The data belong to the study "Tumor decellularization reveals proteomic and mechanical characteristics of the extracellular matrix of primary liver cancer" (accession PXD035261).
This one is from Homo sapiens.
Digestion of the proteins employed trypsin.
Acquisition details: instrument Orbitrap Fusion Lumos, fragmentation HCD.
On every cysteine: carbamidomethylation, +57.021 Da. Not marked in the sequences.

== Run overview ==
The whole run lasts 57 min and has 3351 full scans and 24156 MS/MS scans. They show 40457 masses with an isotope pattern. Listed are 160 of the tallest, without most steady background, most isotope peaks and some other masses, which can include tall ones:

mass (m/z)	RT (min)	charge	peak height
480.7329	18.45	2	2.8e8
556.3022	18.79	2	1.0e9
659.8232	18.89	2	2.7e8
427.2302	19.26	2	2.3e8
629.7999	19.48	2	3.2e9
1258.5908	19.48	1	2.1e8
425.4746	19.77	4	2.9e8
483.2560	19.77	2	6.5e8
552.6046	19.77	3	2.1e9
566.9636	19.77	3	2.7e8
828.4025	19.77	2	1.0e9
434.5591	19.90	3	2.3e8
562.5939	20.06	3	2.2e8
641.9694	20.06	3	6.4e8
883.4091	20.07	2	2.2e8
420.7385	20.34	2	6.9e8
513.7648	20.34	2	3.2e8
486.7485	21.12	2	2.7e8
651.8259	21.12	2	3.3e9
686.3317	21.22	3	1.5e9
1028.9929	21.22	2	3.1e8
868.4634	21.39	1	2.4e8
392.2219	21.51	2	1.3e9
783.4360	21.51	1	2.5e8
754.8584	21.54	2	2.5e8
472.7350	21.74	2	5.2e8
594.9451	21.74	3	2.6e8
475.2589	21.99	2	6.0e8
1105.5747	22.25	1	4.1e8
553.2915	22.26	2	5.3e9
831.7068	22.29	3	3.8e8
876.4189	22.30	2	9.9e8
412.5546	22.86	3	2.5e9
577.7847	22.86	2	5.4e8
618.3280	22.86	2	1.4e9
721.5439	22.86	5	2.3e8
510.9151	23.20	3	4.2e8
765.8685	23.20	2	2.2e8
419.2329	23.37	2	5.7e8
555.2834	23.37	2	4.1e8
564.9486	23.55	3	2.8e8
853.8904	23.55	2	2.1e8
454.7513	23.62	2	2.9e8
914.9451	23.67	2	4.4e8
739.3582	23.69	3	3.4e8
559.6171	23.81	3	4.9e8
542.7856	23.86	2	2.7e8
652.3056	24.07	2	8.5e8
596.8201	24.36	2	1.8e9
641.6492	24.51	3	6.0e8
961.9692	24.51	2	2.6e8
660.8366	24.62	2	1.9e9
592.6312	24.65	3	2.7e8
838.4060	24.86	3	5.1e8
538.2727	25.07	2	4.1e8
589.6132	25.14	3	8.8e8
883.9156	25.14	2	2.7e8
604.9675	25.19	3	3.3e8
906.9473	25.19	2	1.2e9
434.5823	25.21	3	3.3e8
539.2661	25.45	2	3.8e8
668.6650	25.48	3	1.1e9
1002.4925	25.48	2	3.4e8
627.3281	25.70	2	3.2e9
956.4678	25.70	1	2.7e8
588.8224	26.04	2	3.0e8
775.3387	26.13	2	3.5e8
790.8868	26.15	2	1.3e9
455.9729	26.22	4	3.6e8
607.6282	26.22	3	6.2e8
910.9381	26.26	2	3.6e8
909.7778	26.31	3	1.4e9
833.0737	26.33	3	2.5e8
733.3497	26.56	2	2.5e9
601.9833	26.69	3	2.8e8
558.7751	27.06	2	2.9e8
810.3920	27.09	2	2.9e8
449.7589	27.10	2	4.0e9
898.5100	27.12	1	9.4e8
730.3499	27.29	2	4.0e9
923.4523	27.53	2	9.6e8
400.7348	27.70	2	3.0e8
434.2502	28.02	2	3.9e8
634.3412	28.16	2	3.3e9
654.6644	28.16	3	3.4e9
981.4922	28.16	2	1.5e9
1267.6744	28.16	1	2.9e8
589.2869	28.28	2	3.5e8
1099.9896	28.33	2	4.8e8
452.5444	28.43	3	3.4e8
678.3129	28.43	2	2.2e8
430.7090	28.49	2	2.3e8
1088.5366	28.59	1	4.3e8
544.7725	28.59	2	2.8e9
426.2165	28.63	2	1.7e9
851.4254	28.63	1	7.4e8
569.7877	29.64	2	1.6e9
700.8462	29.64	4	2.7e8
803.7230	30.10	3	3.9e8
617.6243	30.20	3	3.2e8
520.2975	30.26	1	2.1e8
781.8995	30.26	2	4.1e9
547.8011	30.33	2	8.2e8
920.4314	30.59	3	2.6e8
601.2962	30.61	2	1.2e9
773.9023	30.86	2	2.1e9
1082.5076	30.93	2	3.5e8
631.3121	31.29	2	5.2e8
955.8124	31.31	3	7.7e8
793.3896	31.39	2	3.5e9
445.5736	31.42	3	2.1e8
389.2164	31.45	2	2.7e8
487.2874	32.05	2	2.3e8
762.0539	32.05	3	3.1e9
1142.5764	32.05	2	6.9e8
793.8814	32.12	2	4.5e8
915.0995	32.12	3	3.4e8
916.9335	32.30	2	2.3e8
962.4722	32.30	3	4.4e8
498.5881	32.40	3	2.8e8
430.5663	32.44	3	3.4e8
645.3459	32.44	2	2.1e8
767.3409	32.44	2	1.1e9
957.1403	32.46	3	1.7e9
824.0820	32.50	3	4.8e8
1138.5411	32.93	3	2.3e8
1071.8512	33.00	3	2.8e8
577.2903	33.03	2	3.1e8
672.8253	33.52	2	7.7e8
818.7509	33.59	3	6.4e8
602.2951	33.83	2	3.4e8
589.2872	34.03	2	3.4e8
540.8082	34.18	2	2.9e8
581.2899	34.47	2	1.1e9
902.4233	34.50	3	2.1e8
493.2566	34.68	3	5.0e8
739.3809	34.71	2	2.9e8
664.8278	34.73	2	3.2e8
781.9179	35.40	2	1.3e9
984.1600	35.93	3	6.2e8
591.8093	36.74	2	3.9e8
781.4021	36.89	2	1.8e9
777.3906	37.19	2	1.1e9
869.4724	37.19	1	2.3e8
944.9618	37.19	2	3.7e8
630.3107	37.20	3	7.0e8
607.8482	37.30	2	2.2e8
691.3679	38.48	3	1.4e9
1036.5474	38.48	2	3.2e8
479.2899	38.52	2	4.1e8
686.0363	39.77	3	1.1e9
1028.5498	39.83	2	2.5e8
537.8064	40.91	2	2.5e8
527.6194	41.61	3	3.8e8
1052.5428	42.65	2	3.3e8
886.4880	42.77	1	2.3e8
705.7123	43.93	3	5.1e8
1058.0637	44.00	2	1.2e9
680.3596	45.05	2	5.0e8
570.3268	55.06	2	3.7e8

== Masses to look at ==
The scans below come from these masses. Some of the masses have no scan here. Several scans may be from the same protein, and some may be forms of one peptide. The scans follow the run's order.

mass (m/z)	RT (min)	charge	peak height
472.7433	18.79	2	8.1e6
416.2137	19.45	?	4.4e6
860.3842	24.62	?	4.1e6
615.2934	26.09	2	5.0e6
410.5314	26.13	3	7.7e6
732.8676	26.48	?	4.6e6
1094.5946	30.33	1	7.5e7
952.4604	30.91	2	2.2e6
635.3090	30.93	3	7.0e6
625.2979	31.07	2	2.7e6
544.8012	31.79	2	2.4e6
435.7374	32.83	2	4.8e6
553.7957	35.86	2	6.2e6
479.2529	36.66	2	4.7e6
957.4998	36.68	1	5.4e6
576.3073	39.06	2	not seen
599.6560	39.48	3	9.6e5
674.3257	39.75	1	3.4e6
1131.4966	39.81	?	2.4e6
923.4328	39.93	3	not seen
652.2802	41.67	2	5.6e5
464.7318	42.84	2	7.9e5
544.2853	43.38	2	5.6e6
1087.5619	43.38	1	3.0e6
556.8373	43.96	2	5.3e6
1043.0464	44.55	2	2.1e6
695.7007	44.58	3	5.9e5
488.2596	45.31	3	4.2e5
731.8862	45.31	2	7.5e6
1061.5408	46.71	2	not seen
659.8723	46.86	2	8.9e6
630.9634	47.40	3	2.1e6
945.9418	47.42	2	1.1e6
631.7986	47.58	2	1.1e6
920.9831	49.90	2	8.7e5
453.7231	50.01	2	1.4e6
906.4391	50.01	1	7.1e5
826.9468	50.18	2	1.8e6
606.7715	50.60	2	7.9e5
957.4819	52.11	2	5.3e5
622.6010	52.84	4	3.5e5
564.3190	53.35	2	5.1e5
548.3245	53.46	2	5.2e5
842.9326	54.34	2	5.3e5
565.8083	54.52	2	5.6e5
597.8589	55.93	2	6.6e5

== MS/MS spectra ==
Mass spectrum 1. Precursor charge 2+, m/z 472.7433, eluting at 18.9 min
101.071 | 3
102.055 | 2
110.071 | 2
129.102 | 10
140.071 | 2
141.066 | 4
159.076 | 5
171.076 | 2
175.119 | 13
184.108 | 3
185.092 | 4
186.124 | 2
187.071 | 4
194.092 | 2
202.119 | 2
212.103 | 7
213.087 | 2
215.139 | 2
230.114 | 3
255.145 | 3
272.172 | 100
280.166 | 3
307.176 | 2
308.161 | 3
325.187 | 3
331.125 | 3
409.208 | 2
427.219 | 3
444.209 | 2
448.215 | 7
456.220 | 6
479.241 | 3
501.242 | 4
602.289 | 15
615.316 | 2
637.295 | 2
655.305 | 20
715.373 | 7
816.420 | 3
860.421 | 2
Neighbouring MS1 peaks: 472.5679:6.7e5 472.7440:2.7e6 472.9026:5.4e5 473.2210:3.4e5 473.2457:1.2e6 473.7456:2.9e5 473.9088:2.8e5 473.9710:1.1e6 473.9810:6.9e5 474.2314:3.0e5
Candidate: QTITNDPR (99%)
Annotated peaks:
* 101.071 = a1
* 175.119 = y1
* 202.119 = a2
* 212.103 = b2-H2O
* 213.087 = b2-NH3
* 215.139 = internal TI
* 230.114 = b2
* 255.145 = y2-NH3
* 272.172 = y2
* 325.187 = b3-H2O
* 331.125 = internal TND
* 427.219 = b4-NH3
* 444.209 = internal ITND
* 501.242 = y4
* 602.289 = y5
* 655.305 = b6-H2O
* 715.373 = y6
* 816.420 = y7

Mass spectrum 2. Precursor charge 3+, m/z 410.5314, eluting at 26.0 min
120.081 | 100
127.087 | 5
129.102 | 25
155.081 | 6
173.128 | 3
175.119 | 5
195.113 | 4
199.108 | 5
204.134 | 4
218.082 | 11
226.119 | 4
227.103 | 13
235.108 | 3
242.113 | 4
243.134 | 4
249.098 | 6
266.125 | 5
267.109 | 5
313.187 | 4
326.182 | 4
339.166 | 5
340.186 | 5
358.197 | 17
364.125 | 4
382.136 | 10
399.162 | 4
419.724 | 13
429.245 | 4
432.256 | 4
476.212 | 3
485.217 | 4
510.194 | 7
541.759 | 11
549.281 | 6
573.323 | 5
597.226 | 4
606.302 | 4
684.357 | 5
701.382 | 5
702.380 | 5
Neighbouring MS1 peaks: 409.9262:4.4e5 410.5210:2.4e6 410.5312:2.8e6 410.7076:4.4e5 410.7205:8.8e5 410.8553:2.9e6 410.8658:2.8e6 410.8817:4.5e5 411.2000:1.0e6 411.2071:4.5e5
Candidate: FDEHQSKPEI (99%)
Annotated peaks:
* 120.081 = immonium F
* 199.108 = internal PE-CO
* 227.103 = internal PE
* 235.108 = a2
* 243.134 = y2-H2O
* 249.098 = internal EH-H2O
* 266.125 = internal HQ
* 267.109 = internal EH
* 313.187 = internal SKP
* 340.186 = y3-H2O
* 358.197 = y3
* 364.125 = internal DEH-H2O
* 382.136 = internal DEH
* 419.724 = y7^2
* 510.194 = internal DEHQ
* 541.759 = y9^2
* 573.323 = y5
* 684.357 = y6-NH3
* 701.382 = y6

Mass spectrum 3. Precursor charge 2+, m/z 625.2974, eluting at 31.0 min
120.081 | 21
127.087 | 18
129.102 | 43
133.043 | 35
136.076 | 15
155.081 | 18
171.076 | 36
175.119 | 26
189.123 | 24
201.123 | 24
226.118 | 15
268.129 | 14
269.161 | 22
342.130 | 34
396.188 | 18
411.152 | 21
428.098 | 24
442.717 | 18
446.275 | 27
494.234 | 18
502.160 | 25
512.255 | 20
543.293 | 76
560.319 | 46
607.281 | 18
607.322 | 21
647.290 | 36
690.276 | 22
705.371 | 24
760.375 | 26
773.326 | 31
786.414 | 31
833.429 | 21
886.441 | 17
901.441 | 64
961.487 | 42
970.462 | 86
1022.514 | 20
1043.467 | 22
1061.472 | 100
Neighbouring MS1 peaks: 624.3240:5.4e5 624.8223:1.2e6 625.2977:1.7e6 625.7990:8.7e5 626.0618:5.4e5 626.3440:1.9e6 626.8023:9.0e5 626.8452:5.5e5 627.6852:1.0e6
Candidate: KVFANPEDCVA (99%)
Annotated peaks:
* 120.081 = immonium F
* 133.043 = immonium C(cam)
* 189.123 = y2
* 342.130 = internal PED
* 446.275 = b4
* 502.160 = internal PEDC
* 543.293 = b5-NH3
* 560.319 = b5
* 690.276 = y6
* 786.414 = b7
* 901.441 = b8
* 1043.467 = b9-H2O
* 1061.472 = b9

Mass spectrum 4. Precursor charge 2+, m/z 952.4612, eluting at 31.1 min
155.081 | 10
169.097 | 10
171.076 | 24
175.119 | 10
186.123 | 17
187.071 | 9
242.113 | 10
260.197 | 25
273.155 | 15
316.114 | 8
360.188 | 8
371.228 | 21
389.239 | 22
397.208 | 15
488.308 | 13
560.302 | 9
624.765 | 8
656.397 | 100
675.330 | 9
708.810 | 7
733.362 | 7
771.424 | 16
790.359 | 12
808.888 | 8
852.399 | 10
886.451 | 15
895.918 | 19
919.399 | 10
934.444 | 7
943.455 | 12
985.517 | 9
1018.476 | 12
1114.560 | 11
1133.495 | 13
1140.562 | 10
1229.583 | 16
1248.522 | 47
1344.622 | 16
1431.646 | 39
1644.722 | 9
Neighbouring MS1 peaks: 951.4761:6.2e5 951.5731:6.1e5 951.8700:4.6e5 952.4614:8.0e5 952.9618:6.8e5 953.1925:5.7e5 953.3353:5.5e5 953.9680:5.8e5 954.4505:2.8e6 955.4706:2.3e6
Candidate: ISSGKSDDEVDDPAVELK (99%)
Annotated peaks:
* 169.097 = internal PA
* 186.123 = internal GK
* 260.197 = y2
* 273.155 = internal SGK
* 360.188 = internal SSGK
* 371.228 = y3-H2O
* 389.239 = y3
* 397.208 = internal PAVE
* 488.308 = y4
* 560.302 = b6
* 624.765 = b12^2
* 656.397 = y6
* 675.330 = b7
* 708.810 = b14^2
* 771.424 = y7
* 790.359 = b8
* 808.888 = y15^2
* 852.399 = y16^2
* 886.451 = y8
* 895.918 = y17^2
* 919.399 = b9
* 943.455 = precursor-H2O^2
* 985.517 = y9
* 1018.476 = b10
* 1114.560 = y10
* 1133.495 = b11
* 1229.583 = y11
* 1248.522 = b12
* 1344.622 = y12
* 1431.646 = y13
* 1644.722 = b16

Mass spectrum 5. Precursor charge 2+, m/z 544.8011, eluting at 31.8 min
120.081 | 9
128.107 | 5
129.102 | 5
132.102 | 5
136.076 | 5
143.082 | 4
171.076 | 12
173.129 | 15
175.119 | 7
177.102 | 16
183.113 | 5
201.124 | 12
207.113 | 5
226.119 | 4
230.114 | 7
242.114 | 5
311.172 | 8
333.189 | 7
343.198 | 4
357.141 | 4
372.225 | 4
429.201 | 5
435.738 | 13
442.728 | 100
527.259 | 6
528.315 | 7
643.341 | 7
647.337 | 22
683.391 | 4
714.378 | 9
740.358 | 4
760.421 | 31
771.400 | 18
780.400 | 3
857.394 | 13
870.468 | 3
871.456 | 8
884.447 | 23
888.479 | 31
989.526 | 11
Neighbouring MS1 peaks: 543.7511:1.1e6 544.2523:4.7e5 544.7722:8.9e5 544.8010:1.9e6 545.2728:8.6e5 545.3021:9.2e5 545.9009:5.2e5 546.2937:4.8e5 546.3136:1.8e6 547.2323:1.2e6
Candidate: VTQLTREEL (99%)
Annotated peaks:
* 132.102 = y1
* 173.129 = a2
* 183.113 = b2-H2O
* 201.124 = b2
* 311.172 = b3-H2O
* 343.198 = internal TQL
* 435.738 = y7-H2O^2
* 647.337 = y5
* 760.421 = y6
* 870.468 = y7-H2O
* 871.456 = y7-NH3
* 888.479 = y7
* 989.526 = y8

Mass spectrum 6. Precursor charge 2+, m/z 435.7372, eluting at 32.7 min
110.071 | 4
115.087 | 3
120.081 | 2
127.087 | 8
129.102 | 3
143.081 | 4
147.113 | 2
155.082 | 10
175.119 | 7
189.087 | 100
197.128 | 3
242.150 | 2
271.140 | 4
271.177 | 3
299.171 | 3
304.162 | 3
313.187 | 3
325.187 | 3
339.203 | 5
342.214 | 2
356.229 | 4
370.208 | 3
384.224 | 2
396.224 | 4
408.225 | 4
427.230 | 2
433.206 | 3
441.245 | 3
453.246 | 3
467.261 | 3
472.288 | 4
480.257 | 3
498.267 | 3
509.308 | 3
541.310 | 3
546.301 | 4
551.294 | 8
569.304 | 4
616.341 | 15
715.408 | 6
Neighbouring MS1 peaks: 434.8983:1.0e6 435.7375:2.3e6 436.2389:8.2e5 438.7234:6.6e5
Candidate: LPNIEER (40%) or something unlisted (60%)
Annotated peaks:
* 175.119 = y1
* 304.162 = y2
* 325.187 = b3
* 427.230 = precursor-NH3^2
* 433.206 = y3

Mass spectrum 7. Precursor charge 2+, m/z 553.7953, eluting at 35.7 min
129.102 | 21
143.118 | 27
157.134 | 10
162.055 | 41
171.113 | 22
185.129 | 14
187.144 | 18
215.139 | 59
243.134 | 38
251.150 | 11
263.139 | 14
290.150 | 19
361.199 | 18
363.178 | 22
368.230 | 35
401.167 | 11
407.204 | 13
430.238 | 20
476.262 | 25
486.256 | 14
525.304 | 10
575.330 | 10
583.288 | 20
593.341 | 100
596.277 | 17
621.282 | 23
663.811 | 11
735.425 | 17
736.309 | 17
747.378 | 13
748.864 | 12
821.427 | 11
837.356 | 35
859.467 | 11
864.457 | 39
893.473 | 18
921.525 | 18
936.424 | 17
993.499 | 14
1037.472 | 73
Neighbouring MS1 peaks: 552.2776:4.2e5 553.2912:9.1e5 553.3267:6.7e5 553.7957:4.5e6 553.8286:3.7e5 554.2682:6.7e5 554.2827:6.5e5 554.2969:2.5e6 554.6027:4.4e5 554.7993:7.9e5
Candidate: IEDGVPQHLV (85%) or something unlisted (15%)
Annotated peaks:
* 215.139 = a2
* 243.134 = b2
* 363.178 = internal PQH
* 368.230 = y3
* 401.167 = internal EDGV
* 476.262 = internal PQHL
* 486.256 = b9-H2O^2
* 593.341 = y5
* 864.457 = y8
* 993.499 = y9

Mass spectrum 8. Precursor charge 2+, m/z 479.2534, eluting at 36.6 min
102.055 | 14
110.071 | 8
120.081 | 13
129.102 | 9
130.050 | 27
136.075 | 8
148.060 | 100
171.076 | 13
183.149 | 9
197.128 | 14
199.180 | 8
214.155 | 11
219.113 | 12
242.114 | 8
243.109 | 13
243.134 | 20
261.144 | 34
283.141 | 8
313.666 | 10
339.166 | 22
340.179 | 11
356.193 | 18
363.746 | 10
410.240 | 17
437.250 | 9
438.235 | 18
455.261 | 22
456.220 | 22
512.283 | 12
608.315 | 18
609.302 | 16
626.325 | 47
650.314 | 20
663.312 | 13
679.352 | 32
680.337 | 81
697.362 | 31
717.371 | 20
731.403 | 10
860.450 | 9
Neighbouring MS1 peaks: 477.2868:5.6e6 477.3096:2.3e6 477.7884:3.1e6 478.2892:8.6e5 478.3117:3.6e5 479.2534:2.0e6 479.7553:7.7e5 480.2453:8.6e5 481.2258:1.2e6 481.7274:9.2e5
Candidate: QINVGNALE (99%)
Annotated peaks:
* 102.055 = immonium E
* 130.050 = y1-H2O
* 148.060 = y1
* 214.155 = a2
* 243.109 = internal GNA
* 243.134 = y2-H2O
* 261.144 = y2
* 339.166 = b3-NH3
* 356.193 = b3
* 437.250 = b4-H2O
* 438.235 = b4-NH3
* 455.261 = b4
* 512.283 = b5
* 608.315 = b6-H2O
* 609.302 = b6-NH3
* 626.325 = b6
* 679.352 = b7-H2O
* 680.337 = b7-NH3
* 697.362 = b7

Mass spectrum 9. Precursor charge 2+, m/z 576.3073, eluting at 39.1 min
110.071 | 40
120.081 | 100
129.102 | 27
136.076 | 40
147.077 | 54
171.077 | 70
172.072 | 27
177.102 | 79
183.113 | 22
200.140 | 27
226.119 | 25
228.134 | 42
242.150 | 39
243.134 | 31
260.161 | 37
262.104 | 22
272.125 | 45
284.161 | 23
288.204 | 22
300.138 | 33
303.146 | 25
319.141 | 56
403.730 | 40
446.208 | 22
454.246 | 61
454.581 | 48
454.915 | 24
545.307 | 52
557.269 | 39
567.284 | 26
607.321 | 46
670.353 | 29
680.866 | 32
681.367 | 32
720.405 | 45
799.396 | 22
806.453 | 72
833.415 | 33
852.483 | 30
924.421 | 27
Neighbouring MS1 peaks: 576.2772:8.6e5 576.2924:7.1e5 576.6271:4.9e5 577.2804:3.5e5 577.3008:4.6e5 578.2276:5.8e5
Candidate: HIEVQILGDQ (70%) or something unlisted (30%)
Annotated peaks:
* 110.071 = immonium H
* 147.077 = y1
* 262.104 = y2
* 607.321 = b5
* 720.405 = b6

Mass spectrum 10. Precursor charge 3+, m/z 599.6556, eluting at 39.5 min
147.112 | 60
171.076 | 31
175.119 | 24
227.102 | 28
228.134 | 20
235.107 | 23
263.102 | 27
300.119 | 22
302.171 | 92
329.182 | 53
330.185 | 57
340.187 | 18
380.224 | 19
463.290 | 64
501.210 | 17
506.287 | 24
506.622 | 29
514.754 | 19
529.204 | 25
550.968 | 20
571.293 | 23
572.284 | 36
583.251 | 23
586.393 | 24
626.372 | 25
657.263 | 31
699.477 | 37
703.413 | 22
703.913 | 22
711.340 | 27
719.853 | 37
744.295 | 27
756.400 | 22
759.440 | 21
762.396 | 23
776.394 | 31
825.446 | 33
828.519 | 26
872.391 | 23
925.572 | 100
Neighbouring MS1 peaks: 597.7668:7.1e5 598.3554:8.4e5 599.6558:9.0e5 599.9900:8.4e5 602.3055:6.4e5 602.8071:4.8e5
Against scan 2, the neutral mass is about 567.37 Da heavier. Moved by the same mass, divided by the ion's charge: scan 2's y3 to 925.572 (y8 here), y7^2 to 703.413 (y12^2 here), y9^2 to 825.446 (y14^2 here).
Candidate: FDEHQSKPEILNLVK (99%)
Annotated peaks:
* 147.112 = y1
* 227.102 = internal PE
* 228.134 = internal LN
* 235.107 = a2
* 263.102 = b2
* 340.187 = internal PEI
* 463.290 = y8^2
* 501.210 = a4
* 529.204 = b4
* 586.393 = y5
* 626.372 = y11-NH3^2
* 657.263 = b5
* 699.477 = y6
* 703.413 = y12^2
* 703.913 = y12^2 M+1
* 711.340 = b12-NH3^2
* 719.853 = b12^2
* 744.295 = b6
* 776.394 = b13^2
* 825.446 = y14^2
* 828.519 = y7
* 872.391 = b7
* 925.572 = y8

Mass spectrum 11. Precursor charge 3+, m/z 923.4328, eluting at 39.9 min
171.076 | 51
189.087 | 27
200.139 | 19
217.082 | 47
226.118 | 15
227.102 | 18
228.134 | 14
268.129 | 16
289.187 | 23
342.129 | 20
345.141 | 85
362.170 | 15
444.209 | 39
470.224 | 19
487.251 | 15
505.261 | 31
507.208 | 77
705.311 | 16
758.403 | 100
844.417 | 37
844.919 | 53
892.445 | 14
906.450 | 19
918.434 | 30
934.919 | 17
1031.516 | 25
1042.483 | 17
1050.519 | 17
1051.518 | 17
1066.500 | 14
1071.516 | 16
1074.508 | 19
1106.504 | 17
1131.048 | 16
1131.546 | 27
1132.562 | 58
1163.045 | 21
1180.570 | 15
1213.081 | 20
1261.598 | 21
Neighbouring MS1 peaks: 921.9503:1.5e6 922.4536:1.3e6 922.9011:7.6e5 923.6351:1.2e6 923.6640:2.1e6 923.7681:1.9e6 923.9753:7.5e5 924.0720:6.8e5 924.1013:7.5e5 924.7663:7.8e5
Candidate: SEQVLETLHDAM(+15.99)HETLCPGVTDAAK (95%)
Annotated peaks:
* 189.087 = a2
* 200.139 = y2-H2O
* 217.082 = b2
* 228.134 = internal QV
* 289.187 = y3
* 345.141 = b3
* 444.209 = b4
* 470.224 = internal PGVTD
* 487.251 = y5-H2O
* 505.261 = y5
* 758.403 = y8
* 918.434 = y9
* 934.919 = y17^2
* 1031.516 = y10
* 1074.508 = y20-CH4SO^2
* 1106.504 = y20^2
* 1131.048 = y21-CH4SO^2
* 1131.546 = y21-CH4SO^2 M+1
* 1132.562 = y11
* 1163.045 = y21^2
* 1261.598 = y12

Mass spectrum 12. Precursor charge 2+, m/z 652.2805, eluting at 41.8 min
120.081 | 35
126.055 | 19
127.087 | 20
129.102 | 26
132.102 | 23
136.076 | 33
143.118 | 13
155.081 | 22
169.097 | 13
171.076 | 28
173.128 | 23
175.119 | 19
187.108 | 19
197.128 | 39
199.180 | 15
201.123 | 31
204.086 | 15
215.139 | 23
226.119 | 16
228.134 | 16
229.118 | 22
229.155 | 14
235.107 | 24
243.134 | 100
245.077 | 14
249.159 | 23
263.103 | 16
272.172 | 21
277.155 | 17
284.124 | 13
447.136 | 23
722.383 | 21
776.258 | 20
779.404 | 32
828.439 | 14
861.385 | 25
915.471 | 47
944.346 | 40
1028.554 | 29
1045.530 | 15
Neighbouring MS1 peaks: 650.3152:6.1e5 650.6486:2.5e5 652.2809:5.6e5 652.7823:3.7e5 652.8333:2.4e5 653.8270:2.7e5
Candidate: SDDEVDDPAVEL (80%) or something unlisted (20%)
Annotated peaks:
* 132.102 = y1
* 243.134 = y2-H2O
* 284.124 = internal DPA
* 447.136 = b4
* 776.258 = b7
* 944.346 = b9

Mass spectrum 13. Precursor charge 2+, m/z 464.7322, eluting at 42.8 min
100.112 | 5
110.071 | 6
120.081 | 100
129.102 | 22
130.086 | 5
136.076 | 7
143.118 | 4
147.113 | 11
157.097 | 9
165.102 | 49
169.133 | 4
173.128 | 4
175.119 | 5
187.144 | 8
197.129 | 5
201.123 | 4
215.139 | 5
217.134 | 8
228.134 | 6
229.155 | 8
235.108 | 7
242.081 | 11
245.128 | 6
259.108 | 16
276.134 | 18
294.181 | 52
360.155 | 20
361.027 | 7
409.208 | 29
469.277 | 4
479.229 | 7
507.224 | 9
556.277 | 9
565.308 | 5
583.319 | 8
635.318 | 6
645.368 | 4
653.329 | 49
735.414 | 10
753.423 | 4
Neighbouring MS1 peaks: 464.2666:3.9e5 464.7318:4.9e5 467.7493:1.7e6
Candidate: FQPFDFK (99%)
Annotated peaks:
* 120.081 = immonium F
* 129.102 = y1-H2O
* 130.086 = y1-NH3
* 147.113 = y1
* 217.134 = internal PF-CO
* 245.128 = internal PF
* 259.108 = b2-NH3
* 276.134 = b2
* 294.181 = y2
* 360.155 = internal PFD
* 409.208 = y3
* 507.224 = internal PFDF
* 556.277 = y4
* 635.318 = y5-H2O
* 653.329 = y5

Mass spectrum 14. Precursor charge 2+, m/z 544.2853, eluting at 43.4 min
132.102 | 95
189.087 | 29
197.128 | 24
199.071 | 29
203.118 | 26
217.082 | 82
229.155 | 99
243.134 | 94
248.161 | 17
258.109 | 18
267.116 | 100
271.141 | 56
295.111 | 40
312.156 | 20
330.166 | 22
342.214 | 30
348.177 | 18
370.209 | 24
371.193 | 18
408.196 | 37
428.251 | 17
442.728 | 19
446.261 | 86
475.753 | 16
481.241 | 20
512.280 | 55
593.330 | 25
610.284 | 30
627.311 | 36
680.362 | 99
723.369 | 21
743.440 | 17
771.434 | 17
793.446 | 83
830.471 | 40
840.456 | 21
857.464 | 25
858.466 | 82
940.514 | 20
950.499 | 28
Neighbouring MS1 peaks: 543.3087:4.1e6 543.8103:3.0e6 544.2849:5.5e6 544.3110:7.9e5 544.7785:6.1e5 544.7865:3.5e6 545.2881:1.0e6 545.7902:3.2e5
Candidate: VGNVQELSEL (99%)
Annotated peaks:
* 132.102 = y1
* 243.134 = y2-H2O
* 271.141 = b3
* 330.166 = y3-H2O
* 342.214 = a4
* 348.177 = y3
* 370.209 = b4
* 371.193 = internal QEL
* 481.241 = b5-NH3
* 610.284 = b6-NH3
* 627.311 = b6
* 723.369 = b7-NH3

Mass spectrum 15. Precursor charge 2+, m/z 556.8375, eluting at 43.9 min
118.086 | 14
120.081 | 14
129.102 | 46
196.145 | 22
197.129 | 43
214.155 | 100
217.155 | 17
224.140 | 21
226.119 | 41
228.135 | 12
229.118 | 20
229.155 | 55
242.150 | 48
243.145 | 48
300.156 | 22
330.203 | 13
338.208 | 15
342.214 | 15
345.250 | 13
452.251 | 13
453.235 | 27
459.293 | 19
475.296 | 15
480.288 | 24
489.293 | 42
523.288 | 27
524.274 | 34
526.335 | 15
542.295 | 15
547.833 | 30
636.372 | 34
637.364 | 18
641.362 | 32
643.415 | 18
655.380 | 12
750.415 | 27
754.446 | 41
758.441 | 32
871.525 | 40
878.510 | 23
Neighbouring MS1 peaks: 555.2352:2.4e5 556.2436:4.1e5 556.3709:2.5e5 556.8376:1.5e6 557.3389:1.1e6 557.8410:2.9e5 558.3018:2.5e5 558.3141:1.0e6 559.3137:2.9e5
Candidate: QIIDAINKVV (99%)
Annotated peaks:
* 118.086 = y1
* 214.155 = a2
* 217.155 = y2
* 224.140 = b2-H2O
* 228.135 = internal IN
* 229.118 = internal ID
* 242.150 = b2
* 243.145 = internal NK
* 300.156 = internal IDA
* 338.208 = b3-NH3
* 342.214 = internal NKV
* 345.250 = y3
* 452.251 = b4-H2O
* 453.235 = b4-NH3
* 459.293 = y4
* 489.293 = b9-H2O^2
* 523.288 = b5-H2O
* 524.274 = b5-NH3
* 547.833 = precursor-H2O^2
* 636.372 = b6-H2O
* 643.415 = y6
* 750.415 = b7-H2O
* 758.441 = y7
* 871.525 = y8
* 878.510 = b8-H2O

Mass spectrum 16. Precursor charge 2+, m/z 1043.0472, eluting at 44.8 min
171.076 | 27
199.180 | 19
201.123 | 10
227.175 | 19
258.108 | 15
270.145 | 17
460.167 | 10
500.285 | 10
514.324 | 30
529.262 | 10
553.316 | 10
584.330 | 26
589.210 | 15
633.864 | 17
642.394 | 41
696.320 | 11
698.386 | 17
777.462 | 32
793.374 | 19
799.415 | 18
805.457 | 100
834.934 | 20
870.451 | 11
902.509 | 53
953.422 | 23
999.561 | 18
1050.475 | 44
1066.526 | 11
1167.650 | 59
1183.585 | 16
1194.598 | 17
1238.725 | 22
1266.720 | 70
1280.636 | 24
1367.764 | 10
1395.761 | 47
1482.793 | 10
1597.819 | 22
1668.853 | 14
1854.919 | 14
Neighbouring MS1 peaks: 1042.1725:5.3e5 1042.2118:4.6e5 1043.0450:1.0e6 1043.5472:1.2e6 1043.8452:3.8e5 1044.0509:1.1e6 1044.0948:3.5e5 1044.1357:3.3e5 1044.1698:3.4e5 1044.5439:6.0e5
Candidate: LLASTRYPPPAVESDAADIV (99%)
Annotated peaks:
* 199.180 = a2
* 227.175 = b2
* 258.108 = internal DAA
* 584.330 = b11^2
* 633.864 = b12^2
* 642.394 = b6
* 698.386 = b13^2
* 777.462 = a7
* 799.415 = b15^2
* 805.457 = b7
* 834.934 = b16^2
* 870.451 = b17^2
* 902.509 = b8
* 999.561 = b9
* 1167.650 = b11
* 1183.585 = y12
* 1238.725 = a12
* 1266.720 = b12
* 1280.636 = y13
* 1367.764 = a13
* 1395.761 = b13
* 1482.793 = b14
* 1597.819 = b15
* 1668.853 = b16
* 1854.919 = b18

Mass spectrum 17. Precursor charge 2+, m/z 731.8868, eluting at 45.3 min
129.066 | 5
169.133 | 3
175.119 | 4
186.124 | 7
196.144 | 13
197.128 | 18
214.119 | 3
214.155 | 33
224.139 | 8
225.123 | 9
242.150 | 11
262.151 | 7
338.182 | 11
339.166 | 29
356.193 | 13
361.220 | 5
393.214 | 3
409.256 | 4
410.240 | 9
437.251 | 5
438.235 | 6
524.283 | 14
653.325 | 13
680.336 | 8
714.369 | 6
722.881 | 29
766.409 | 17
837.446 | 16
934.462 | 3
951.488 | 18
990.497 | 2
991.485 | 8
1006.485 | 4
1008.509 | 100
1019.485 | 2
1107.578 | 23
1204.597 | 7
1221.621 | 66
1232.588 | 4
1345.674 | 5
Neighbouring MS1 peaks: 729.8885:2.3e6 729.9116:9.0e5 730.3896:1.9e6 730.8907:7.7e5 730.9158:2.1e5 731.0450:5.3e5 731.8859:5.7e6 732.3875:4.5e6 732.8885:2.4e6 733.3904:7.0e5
Against scan 8, this peptide measures about 505.27 Da heavier. Shared peaks include scan 8's b3. Moved by the same mass: that scan's y1 to 653.325 (y5 here), y2 to 766.409 (y6 here).
Candidate: QINVGNALEYVSR (99%)
Annotated peaks:
* 175.119 = y1
* 186.124 = internal NV-CO
* 214.119 = internal NV
* 214.155 = a2
* 224.139 = b2-H2O
* 225.123 = b2-NH3
* 242.150 = b2
* 262.151 = y2
* 338.182 = b3-H2O
* 339.166 = b3-NH3
* 356.193 = b3
* 361.220 = y3
* 437.251 = b4-H2O
* 438.235 = b4-NH3
* 524.283 = y4
* 653.325 = y5
* 680.336 = b7-NH3
* 722.881 = precursor-H2O^2
* 766.409 = y6
* 837.446 = y7
* 934.462 = y8-NH3
* 951.488 = y8
* 990.497 = y9-H2O
* 991.485 = y9-NH3
* 1008.509 = y9
* 1107.578 = y10
* 1204.597 = y11-NH3
* 1221.621 = y11

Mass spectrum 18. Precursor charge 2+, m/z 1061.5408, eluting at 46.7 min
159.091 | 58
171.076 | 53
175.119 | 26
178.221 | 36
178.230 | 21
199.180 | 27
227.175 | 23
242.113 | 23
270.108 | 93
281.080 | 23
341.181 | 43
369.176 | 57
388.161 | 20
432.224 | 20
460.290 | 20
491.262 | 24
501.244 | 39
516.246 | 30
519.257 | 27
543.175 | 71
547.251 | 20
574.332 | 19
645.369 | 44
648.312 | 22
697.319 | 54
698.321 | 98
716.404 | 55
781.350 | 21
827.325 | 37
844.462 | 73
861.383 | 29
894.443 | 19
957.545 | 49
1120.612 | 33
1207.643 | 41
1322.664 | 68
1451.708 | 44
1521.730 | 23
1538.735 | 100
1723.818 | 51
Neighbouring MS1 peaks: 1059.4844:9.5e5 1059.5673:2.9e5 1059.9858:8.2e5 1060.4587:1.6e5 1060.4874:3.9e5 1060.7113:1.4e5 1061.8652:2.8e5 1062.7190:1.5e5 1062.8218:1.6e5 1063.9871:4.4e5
Candidate: LLTAGQSEDSYLQAANALTR (99%)
Annotated peaks:
* 175.119 = y1
* 199.180 = a2
* 227.175 = b2
* 460.290 = y4
* 574.332 = y5
* 645.369 = y6
* 716.404 = y7
* 844.462 = y8
* 957.545 = y9
* 1120.612 = y10
* 1207.643 = y11
* 1322.664 = y12
* 1451.708 = y13
* 1521.730 = y14-NH3
* 1538.735 = y14
* 1723.818 = y16

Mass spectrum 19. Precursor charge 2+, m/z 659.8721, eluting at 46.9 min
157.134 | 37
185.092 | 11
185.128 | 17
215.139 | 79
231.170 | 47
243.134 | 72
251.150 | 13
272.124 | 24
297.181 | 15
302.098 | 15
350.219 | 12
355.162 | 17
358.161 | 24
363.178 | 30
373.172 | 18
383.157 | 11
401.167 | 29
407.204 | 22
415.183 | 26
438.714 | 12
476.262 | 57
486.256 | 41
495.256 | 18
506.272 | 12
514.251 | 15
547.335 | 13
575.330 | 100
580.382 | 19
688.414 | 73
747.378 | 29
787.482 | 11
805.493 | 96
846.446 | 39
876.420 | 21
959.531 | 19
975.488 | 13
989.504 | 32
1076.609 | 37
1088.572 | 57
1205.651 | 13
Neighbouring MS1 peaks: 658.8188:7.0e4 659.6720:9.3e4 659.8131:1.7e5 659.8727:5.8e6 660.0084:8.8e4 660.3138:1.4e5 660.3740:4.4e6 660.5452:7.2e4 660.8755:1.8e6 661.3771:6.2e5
Against scan 7, this peptide measures about 212.15 Da heavier. Recurring here: scan 7's b2. Moved by the same mass: scan 7's y3 to 580.382 (y5 here), y5 to 805.493 (y7 here), y8 to 1076.609 (y10 here), y9 to 1205.651 (y11 here).
Candidate: IEDGVPQHLVLV (99%)
Annotated peaks:
* 215.139 = a2
* 231.170 = y2
* 243.134 = b2
* 251.150 = internal HL
* 272.124 = internal DGV
* 302.098 = internal EDG
* 350.219 = internal HLV
* 358.161 = b3
* 363.178 = internal PQH
* 401.167 = internal EDGV
* 415.183 = b4
* 438.714 = b8^2
* 476.262 = internal PQHL
* 486.256 = b9-H2O^2
* 495.256 = b9^2
* 514.251 = b5
* 575.330 = internal PQHLV
* 580.382 = y5
* 688.414 = internal PQHLVL
* 805.493 = y7
* 876.420 = b8
* 989.504 = b9
* 1076.609 = y10
* 1088.572 = b10
* 1205.651 = y11

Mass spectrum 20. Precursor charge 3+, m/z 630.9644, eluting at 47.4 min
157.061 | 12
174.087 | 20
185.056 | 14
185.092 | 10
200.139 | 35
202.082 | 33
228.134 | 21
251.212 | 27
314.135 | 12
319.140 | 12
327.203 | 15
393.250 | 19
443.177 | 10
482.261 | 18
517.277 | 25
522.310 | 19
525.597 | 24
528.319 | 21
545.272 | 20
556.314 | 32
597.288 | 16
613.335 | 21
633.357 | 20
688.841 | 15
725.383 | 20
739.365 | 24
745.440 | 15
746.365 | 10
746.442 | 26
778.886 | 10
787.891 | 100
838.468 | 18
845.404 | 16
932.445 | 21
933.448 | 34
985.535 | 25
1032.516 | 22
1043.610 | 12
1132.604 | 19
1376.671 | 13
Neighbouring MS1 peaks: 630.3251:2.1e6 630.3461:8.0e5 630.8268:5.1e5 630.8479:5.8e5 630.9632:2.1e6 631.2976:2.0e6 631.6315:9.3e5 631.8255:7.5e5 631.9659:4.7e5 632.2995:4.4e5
Candidate: NSDPTDEFFLKDFSTK (99%)
Annotated peaks:
* 174.087 = a2
* 185.056 = b2-NH3
* 202.082 = b2
* 314.135 = internal DPT
* 443.177 = internal PTDE
* 482.261 = y4
* 525.597 = y13^3
* 597.288 = y5
* 688.841 = y11^2
* 725.383 = y6
* 739.365 = y12^2
* 778.886 = y13-H2O^2
* 787.891 = y13^2
* 838.468 = y7
* 845.404 = y14^2
* 985.535 = y8
* 1132.604 = y9
* 1376.671 = y11

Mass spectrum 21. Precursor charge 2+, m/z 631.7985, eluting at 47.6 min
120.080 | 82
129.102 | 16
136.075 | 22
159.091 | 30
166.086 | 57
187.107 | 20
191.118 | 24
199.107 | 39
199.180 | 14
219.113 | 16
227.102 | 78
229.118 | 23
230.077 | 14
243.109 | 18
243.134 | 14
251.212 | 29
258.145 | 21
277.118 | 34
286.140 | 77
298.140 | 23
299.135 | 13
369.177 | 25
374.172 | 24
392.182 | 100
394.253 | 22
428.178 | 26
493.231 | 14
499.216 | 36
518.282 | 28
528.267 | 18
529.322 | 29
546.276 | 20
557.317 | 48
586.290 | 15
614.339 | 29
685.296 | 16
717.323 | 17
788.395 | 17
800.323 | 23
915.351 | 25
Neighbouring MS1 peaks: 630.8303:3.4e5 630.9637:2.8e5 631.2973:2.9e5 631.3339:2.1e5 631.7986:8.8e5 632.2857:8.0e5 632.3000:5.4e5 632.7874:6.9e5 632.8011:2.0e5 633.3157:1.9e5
Candidate: DGLLENQTPEF (99%)
Annotated peaks:
* 120.080 = immonium F
* 166.086 = y1
* 258.145 = a3
* 277.118 = y2-H2O
* 286.140 = b3
* 374.172 = y3-H2O
* 392.182 = y3
* 493.231 = y4
* 528.267 = b5
* 717.323 = y6-H2O

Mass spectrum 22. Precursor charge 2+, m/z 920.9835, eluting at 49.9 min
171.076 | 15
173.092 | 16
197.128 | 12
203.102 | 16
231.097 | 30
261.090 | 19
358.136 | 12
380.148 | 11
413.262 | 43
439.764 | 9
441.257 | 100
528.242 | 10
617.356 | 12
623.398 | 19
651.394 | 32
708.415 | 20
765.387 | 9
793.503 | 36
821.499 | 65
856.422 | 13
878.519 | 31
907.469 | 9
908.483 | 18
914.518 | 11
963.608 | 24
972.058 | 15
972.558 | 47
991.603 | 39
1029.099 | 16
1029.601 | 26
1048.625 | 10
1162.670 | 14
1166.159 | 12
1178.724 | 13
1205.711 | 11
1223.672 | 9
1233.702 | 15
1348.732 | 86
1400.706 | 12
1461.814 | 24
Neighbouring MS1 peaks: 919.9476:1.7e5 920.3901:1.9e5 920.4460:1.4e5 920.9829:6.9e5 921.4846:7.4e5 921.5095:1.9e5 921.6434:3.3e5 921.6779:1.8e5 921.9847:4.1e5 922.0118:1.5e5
Candidate: RGGAVPIGIGIGNADITEM (99%)
Annotated peaks:
* 197.128 = internal VP
* 203.102 = internal TE-CO
* 231.097 = internal TE
* 261.090 = y2-H2O
* 358.136 = internal GNAD
* 380.148 = y3
* 413.262 = a5
* 439.764 = b10^2
* 441.257 = b5
* 617.356 = b14^2
* 623.398 = a7
* 651.394 = b7
* 708.415 = b8
* 793.503 = a9
* 821.499 = b9
* 878.519 = b10
* 963.608 = a11
* 991.603 = b11
* 1048.625 = b12
* 1162.670 = b13
* 1205.711 = a14
* 1233.702 = b14
* 1348.732 = b15
* 1400.706 = y14
* 1461.814 = b16

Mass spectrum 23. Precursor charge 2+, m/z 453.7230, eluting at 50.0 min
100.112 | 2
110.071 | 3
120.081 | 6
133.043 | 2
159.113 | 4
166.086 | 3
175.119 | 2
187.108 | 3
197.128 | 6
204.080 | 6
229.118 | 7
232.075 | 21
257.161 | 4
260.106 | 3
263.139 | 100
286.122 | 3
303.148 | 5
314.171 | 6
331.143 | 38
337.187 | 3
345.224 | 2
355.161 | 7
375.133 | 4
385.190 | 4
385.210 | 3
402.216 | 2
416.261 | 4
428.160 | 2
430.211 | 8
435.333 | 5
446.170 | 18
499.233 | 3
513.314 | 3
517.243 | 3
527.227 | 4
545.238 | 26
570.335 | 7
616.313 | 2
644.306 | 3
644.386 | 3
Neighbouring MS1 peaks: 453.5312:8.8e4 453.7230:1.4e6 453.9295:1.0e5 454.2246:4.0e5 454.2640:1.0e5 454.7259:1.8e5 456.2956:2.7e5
Candidate: CAVVDVPF (99%)
Annotated peaks:
* 120.081 = immonium F
* 133.043 = a1
* 166.086 = y1
* 197.128 = internal VP
* 204.080 = a2
* 232.075 = b2
* 263.139 = y2
* 303.148 = a3
* 314.171 = internal VVD
* 331.143 = b3
* 385.210 = internal AVVD
* 402.216 = a4
* 430.211 = b4
* 517.243 = a5
* 527.227 = b5-H2O
* 545.238 = b5
* 616.313 = a6
* 644.306 = b6

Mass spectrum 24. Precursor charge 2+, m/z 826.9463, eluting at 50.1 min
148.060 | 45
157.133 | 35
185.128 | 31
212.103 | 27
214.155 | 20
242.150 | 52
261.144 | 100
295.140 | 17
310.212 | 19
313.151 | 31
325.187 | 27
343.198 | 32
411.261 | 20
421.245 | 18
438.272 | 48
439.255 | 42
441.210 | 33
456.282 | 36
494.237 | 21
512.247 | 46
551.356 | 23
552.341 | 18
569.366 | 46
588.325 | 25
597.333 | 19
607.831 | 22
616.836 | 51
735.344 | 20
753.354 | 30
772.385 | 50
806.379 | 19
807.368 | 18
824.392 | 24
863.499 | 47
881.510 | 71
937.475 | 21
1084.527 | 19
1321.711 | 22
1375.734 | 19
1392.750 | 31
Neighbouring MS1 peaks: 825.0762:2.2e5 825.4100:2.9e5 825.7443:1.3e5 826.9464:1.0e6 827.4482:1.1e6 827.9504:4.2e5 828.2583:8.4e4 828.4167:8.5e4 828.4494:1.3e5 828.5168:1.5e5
Candidate: QLTLLGGPTPNTGAALE (99%)
Annotated peaks:
* 148.060 = y1
* 157.133 = internal AL-CO
* 185.128 = internal AL
* 212.103 = internal PN
* 214.155 = a2
* 242.150 = b2
* 261.144 = y2
* 295.140 = internal TPN-H2O
* 313.151 = internal TPN
* 325.187 = b3-H2O
* 343.198 = b3
* 438.272 = b4-H2O
* 439.255 = b4-NH3
* 441.210 = internal PNTGA
* 456.282 = b4
* 512.247 = internal PNTGAA
* 551.356 = b5-H2O
* 552.341 = b5-NH3
* 569.366 = b5
* 772.385 = y8
* 863.499 = b9-H2O
* 881.510 = b9
* 1084.527 = y12
* 1321.711 = b14
* 1375.734 = b15-NH3
* 1392.750 = b15

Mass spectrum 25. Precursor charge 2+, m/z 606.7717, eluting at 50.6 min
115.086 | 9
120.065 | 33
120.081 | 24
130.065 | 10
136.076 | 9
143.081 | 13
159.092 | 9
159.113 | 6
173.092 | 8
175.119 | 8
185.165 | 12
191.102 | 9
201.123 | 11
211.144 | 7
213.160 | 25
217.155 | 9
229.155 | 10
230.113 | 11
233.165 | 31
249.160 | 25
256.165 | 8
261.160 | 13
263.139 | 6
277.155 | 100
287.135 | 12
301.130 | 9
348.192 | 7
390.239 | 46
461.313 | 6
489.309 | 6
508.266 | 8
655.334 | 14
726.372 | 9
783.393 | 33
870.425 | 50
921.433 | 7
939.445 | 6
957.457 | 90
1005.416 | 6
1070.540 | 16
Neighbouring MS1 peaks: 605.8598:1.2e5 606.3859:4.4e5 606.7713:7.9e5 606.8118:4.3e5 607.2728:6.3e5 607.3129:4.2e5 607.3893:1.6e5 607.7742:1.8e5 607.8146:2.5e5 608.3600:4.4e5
Candidate: LFSMENWGGAT (75%) or something unlisted (25%)
Annotated peaks:
* 120.065 = y1
* 120.081 = immonium F
* 159.092 = immonium W
* 173.092 = y2-H2O
* 191.102 = y2
* 230.113 = y3-H2O
* 233.165 = a2
* 261.160 = b2
* 287.135 = y4-H2O
* 301.130 = internal WGG
* 348.192 = b3
* 1005.416 = b9-NH3

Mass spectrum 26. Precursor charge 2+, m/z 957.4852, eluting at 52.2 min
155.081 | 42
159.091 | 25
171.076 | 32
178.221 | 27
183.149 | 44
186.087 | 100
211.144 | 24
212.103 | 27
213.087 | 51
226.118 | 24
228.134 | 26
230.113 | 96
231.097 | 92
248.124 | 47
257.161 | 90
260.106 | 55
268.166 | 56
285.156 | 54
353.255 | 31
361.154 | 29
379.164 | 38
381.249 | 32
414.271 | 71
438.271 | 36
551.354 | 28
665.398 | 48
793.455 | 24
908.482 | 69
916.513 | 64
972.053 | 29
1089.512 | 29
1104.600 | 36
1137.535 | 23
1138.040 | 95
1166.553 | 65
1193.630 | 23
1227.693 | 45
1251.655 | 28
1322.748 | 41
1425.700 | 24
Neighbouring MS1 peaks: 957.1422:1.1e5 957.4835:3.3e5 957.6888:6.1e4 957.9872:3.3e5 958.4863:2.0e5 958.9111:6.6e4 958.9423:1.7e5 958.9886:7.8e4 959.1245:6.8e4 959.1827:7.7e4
Candidate: GGAVPIGIGIGNADITEMQT (90%)
Annotated peaks:
* 186.087 = b3
* 228.134 = internal GAV
* 230.113 = y2-H2O
* 231.097 = y2-NH3
* 248.124 = y2
* 257.161 = a4
* 268.166 = internal AVP
* 285.156 = b4
* 361.154 = y3-H2O
* 379.164 = y3
* 381.249 = internal AVPI
* 438.271 = internal PIGIG
* 551.354 = internal PIGIGI
* 665.398 = b8

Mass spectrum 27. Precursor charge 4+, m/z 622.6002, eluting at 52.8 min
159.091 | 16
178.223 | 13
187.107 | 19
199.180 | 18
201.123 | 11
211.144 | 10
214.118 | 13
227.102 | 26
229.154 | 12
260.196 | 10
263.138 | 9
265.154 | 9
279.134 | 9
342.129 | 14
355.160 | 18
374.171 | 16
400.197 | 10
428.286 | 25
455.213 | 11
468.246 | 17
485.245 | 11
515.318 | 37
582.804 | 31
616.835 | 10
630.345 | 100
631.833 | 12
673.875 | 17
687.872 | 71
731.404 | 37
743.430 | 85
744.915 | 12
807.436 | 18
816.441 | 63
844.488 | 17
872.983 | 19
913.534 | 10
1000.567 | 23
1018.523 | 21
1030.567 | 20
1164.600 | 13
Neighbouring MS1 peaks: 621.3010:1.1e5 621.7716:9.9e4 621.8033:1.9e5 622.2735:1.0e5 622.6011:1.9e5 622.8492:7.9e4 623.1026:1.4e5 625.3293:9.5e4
Candidate: AQERPKLPEDPLLSGLLDSPALK (99%)
Annotated peaks:
* 201.123 = internal LS
* 211.144 = internal LP
* 227.102 = internal PE
* 260.196 = y2
* 342.129 = internal PED
* 428.286 = y4
* 455.213 = internal LPED
* 485.245 = b4
* 515.318 = y5
* 582.804 = b10^2
* 630.345 = y6
* 687.872 = b12^2
* 743.430 = y7
* 807.436 = b15-H2O^2
* 816.441 = b15^2
* 872.983 = b16^2
* 913.534 = y9
* 1000.567 = y10
* 1164.600 = b10

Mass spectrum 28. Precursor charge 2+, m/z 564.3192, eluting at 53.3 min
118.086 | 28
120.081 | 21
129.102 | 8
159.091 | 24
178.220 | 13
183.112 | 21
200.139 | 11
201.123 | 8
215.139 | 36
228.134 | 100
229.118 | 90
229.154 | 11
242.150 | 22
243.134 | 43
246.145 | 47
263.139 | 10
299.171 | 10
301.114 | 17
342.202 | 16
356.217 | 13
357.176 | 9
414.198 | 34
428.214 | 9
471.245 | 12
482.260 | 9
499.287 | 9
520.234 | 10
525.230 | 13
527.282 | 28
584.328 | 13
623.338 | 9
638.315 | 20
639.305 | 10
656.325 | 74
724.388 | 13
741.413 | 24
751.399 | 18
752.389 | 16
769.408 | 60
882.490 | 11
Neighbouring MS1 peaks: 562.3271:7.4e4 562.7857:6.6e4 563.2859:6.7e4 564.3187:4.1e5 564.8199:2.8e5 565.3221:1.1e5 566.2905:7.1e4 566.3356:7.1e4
Candidate: LEIGQDLIQV (99%)
Annotated peaks:
* 118.086 = y1
* 215.139 = a2
* 228.134 = y2-H2O
* 229.118 = y2-NH3
* 242.150 = internal IQ
* 243.134 = b2
* 246.145 = y2
* 299.171 = internal IGQ
* 301.114 = internal GQD
* 342.202 = y3-NH3
* 356.217 = b3
* 357.176 = internal QDL
* 414.198 = internal IGQD
* 428.214 = internal EIGQ
* 638.315 = b6-H2O
* 656.325 = b6
* 741.413 = a7
* 751.399 = b7-H2O
* 769.408 = b7
* 882.490 = b8

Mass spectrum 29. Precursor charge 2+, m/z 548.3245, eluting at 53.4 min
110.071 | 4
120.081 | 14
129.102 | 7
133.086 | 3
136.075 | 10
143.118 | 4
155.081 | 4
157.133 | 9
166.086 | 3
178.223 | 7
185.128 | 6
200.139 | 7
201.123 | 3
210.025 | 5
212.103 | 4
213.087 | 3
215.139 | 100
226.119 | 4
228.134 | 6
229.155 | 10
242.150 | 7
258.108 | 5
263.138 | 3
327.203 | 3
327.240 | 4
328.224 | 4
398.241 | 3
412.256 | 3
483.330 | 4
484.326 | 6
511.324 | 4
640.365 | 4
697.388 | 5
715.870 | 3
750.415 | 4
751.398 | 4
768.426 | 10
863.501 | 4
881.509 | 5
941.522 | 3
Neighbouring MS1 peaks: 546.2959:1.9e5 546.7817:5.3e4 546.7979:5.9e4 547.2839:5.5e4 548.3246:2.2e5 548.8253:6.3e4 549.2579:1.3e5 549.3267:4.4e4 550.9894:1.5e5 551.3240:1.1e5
Candidate: ALGLGVEQLPV (99%)
Annotated peaks:
* 157.133 = a2
* 185.128 = b2
* 215.139 = y2
* 228.134 = internal GLG
* 242.150 = b3
* 258.108 = internal EQ
* 327.203 = internal GLGV
* 328.224 = y3
* 412.256 = b5
* 483.330 = a6
* 511.324 = b6
* 640.365 = b7
* 750.415 = b8-H2O
* 751.398 = b8-NH3
* 768.426 = b8
* 863.501 = b9-H2O
* 881.509 = b9

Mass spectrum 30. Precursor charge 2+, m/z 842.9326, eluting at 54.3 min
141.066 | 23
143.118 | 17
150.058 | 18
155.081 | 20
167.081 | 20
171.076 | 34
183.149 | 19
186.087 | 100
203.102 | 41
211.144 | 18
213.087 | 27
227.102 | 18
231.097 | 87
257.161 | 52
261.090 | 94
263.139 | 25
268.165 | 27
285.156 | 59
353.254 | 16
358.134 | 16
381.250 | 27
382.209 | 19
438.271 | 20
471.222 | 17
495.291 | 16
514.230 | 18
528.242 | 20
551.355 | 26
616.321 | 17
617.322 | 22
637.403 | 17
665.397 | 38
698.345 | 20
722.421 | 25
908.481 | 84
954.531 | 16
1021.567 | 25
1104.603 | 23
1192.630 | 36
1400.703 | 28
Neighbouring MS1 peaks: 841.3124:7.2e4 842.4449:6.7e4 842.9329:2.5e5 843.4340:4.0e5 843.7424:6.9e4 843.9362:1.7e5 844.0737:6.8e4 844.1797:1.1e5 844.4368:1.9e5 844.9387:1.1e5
Relative to scan 22, the neutral mass is about 156.10 Da lighter. Recurring here: scan 22's y14. Moved by the same mass: that scan's b5 to 285.156 (b4 here), b7 to 495.291 (b6 here), b9 to 665.397 (b8 here), b10 to 722.421 (b9 here), b15 to 1192.630 (b14 here).
Candidate: GGAVPIGIGIGNADITEM (90%)
Annotated peaks:
* 150.058 = y1
* 186.087 = b3
* 257.161 = a4
* 261.090 = y2-H2O
* 268.165 = internal AVP
* 285.156 = b4
* 358.134 = internal GNAD
* 381.250 = internal AVPI
* 382.209 = b5
* 438.271 = internal PIGIG
* 495.291 = b6
* 551.355 = internal PIGIGI
* 637.403 = a8
* 665.397 = b8
* 722.421 = b9
* 1192.630 = b14
* 1400.703 = y14

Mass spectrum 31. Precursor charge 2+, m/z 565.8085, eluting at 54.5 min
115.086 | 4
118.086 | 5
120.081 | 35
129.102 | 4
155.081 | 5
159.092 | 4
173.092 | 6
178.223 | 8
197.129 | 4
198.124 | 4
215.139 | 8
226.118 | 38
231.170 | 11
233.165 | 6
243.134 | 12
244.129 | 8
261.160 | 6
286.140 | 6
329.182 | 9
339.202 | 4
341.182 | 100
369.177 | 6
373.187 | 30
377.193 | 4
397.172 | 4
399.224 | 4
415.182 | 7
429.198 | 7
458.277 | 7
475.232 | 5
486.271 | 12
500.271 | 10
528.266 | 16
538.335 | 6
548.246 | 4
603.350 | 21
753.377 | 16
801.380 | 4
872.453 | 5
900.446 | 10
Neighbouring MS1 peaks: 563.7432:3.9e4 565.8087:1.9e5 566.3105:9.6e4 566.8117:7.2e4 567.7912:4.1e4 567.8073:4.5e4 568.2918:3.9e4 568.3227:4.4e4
Candidate: IEEGVPQFLV (99%)
Annotated peaks:
* 118.086 = y1
* 120.081 = immonium F
* 215.139 = a2
* 231.170 = y2
* 243.134 = b2
* 286.140 = internal EGV
* 373.187 = internal PQF
* 415.182 = internal EEGV
* 429.198 = b4
* 486.271 = internal PQFL
* 500.271 = a5
* 528.266 = b5
* 603.350 = y5
* 753.377 = b7
* 872.453 = a8
* 900.446 = b8

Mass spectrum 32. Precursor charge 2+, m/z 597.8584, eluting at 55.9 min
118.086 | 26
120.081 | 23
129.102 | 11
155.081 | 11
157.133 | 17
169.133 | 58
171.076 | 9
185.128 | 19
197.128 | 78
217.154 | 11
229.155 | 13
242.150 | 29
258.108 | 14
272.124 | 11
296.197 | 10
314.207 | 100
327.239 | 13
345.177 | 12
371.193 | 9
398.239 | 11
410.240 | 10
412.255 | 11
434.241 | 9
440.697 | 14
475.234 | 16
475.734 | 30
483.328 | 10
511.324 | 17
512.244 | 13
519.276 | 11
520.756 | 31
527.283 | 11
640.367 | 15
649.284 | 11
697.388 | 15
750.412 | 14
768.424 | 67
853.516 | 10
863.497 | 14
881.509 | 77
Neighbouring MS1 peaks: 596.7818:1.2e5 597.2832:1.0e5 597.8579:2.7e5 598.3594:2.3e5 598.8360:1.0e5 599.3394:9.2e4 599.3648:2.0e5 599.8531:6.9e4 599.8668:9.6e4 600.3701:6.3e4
Compared with scan 29, the neutral mass is about 99.07 Da heavier. Recurring here: scan 29's b2, b3, b5, b6, b7, b8 and b9. Shifted by that mass: scan 29's y2 to 314.207 (y3 here).
Candidate: ALGLGVEQLPVV (99%)
Annotated peaks:
* 118.086 = y1
* 157.133 = a2
* 169.133 = internal PV-CO
* 185.128 = b2
* 197.128 = internal PV
* 217.154 = y2
* 242.150 = b3
* 258.108 = internal EQ
* 296.197 = y3-H2O
* 314.207 = y3
* 371.193 = internal EQL
* 412.255 = b5
* 483.328 = a6
* 511.324 = b6
* 640.367 = b7
* 750.412 = b8-H2O
* 768.424 = b8
* 853.516 = a9
* 863.497 = b9-H2O
* 881.509 = b9

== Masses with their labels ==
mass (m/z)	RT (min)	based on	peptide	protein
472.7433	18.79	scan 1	QTITNDPR	COL6A3
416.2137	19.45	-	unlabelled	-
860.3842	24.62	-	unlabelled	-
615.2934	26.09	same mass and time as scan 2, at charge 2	FDEHQSKPEI	COL6A3
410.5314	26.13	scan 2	FDEHQSKPEI	COL6A3
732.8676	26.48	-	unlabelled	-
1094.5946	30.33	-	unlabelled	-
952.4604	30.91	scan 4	ISSGKSDDEVDDPAVELK	COL6A3
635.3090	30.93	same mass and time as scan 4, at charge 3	ISSGKSDDEVDDPAVELK	COL6A3
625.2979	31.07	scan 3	KVFANPEDCVA	MGST1
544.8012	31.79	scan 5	VTQLTREEL	COL6A3
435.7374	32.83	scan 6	LPNIEER (only a guess)	COL6A3, if the peptide is right
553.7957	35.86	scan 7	IEDGVPQHLV	COL6A3
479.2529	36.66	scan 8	QINVGNALE	COL6A3
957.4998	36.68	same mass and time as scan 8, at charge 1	QINVGNALE	COL6A3
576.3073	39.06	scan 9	HIEVQILGDQ (uncertain)	PC, if the peptide is right
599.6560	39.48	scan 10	FDEHQSKPEILNLVK	COL6A3
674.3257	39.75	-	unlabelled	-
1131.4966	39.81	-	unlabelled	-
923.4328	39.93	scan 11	SEQVLETLHDAM(+15.99)HETLCPGVTDAAK	COL6A3
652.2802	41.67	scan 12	SDDEVDDPAVEL (uncertain)	COL6A3, if the peptide is right
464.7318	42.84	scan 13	FQPFDFK	ITIH3
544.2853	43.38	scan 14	VGNVQELSEL	COL6A3
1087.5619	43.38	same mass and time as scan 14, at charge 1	VGNVQELSEL	COL6A3
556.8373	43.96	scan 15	QIIDAINKVV	COL6A3
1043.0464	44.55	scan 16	LLASTRYPPPAVESDAADIV	COL6A3
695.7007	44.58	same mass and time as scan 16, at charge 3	LLASTRYPPPAVESDAADIV	COL6A3
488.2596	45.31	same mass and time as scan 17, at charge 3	QINVGNALEYVSR	COL6A3
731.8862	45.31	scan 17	QINVGNALEYVSR	COL6A3
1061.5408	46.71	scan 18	LLTAGQSEDSYLQAANALTR	COL6A3
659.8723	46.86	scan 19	IEDGVPQHLVLV	COL6A3
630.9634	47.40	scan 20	NSDPTDEFFLKDFSTK	COL6A3
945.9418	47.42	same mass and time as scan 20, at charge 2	NSDPTDEFFLKDFSTK	COL6A3
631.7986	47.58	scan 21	DGLLENQTPEF	FASN
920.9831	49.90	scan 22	RGGAVPIGIGIGNADITEM	COL6A3
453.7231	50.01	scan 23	CAVVDVPF	GLUD1 (or a close relative)
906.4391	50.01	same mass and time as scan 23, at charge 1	CAVVDVPF	GLUD1 (or a close relative)
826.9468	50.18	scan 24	QLTLLGGPTPNTGAALE	COL6A3
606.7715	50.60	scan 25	LFSMENWGGAT (uncertain)	PC, if the peptide is right
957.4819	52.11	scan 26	GGAVPIGIGIGNADITEMQT	COL6A3
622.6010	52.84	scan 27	AQERPKLPEDPLLSGLLDSPALK	FASN
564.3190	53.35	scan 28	LEIGQDLIQV	COL6A3
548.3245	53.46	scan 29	ALGLGVEQLPV	FASN
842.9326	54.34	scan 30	GGAVPIGIGIGNADITEM	COL6A3
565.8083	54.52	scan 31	IEEGVPQFLV	COL6A3
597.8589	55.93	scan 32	ALGLGVEQLPVV	FASN

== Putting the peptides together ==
- Scans 1, 2, 4, 5, 7, 8, 10, 11, 14, 15, 16, 17, 18, 19, 20, 22, 24, 26, 28, 30 and 31: 21 peptides of Collagen alpha-3(VI) chain (COL6A3, P12111). These scans cover residues 475-484, 749-768, 890-904, 1097-1113, 1157-1177, 1205-1213, 1309-1321, 1332-1341, 1343-1360, 1419-1438, 1536-1547, 1584-1591, 1684-1699, 1701-1710 and 1799-1833 of its 3177 residues. Scans 6 and 12 may belong here too.
- Scans 21, 27, 29 and 32: 4 peptides of Fatty acid synthase (FASN, P49327). These scans cover residues 902-913, 1203-1225 and 1977-1987 of its 2511 residues.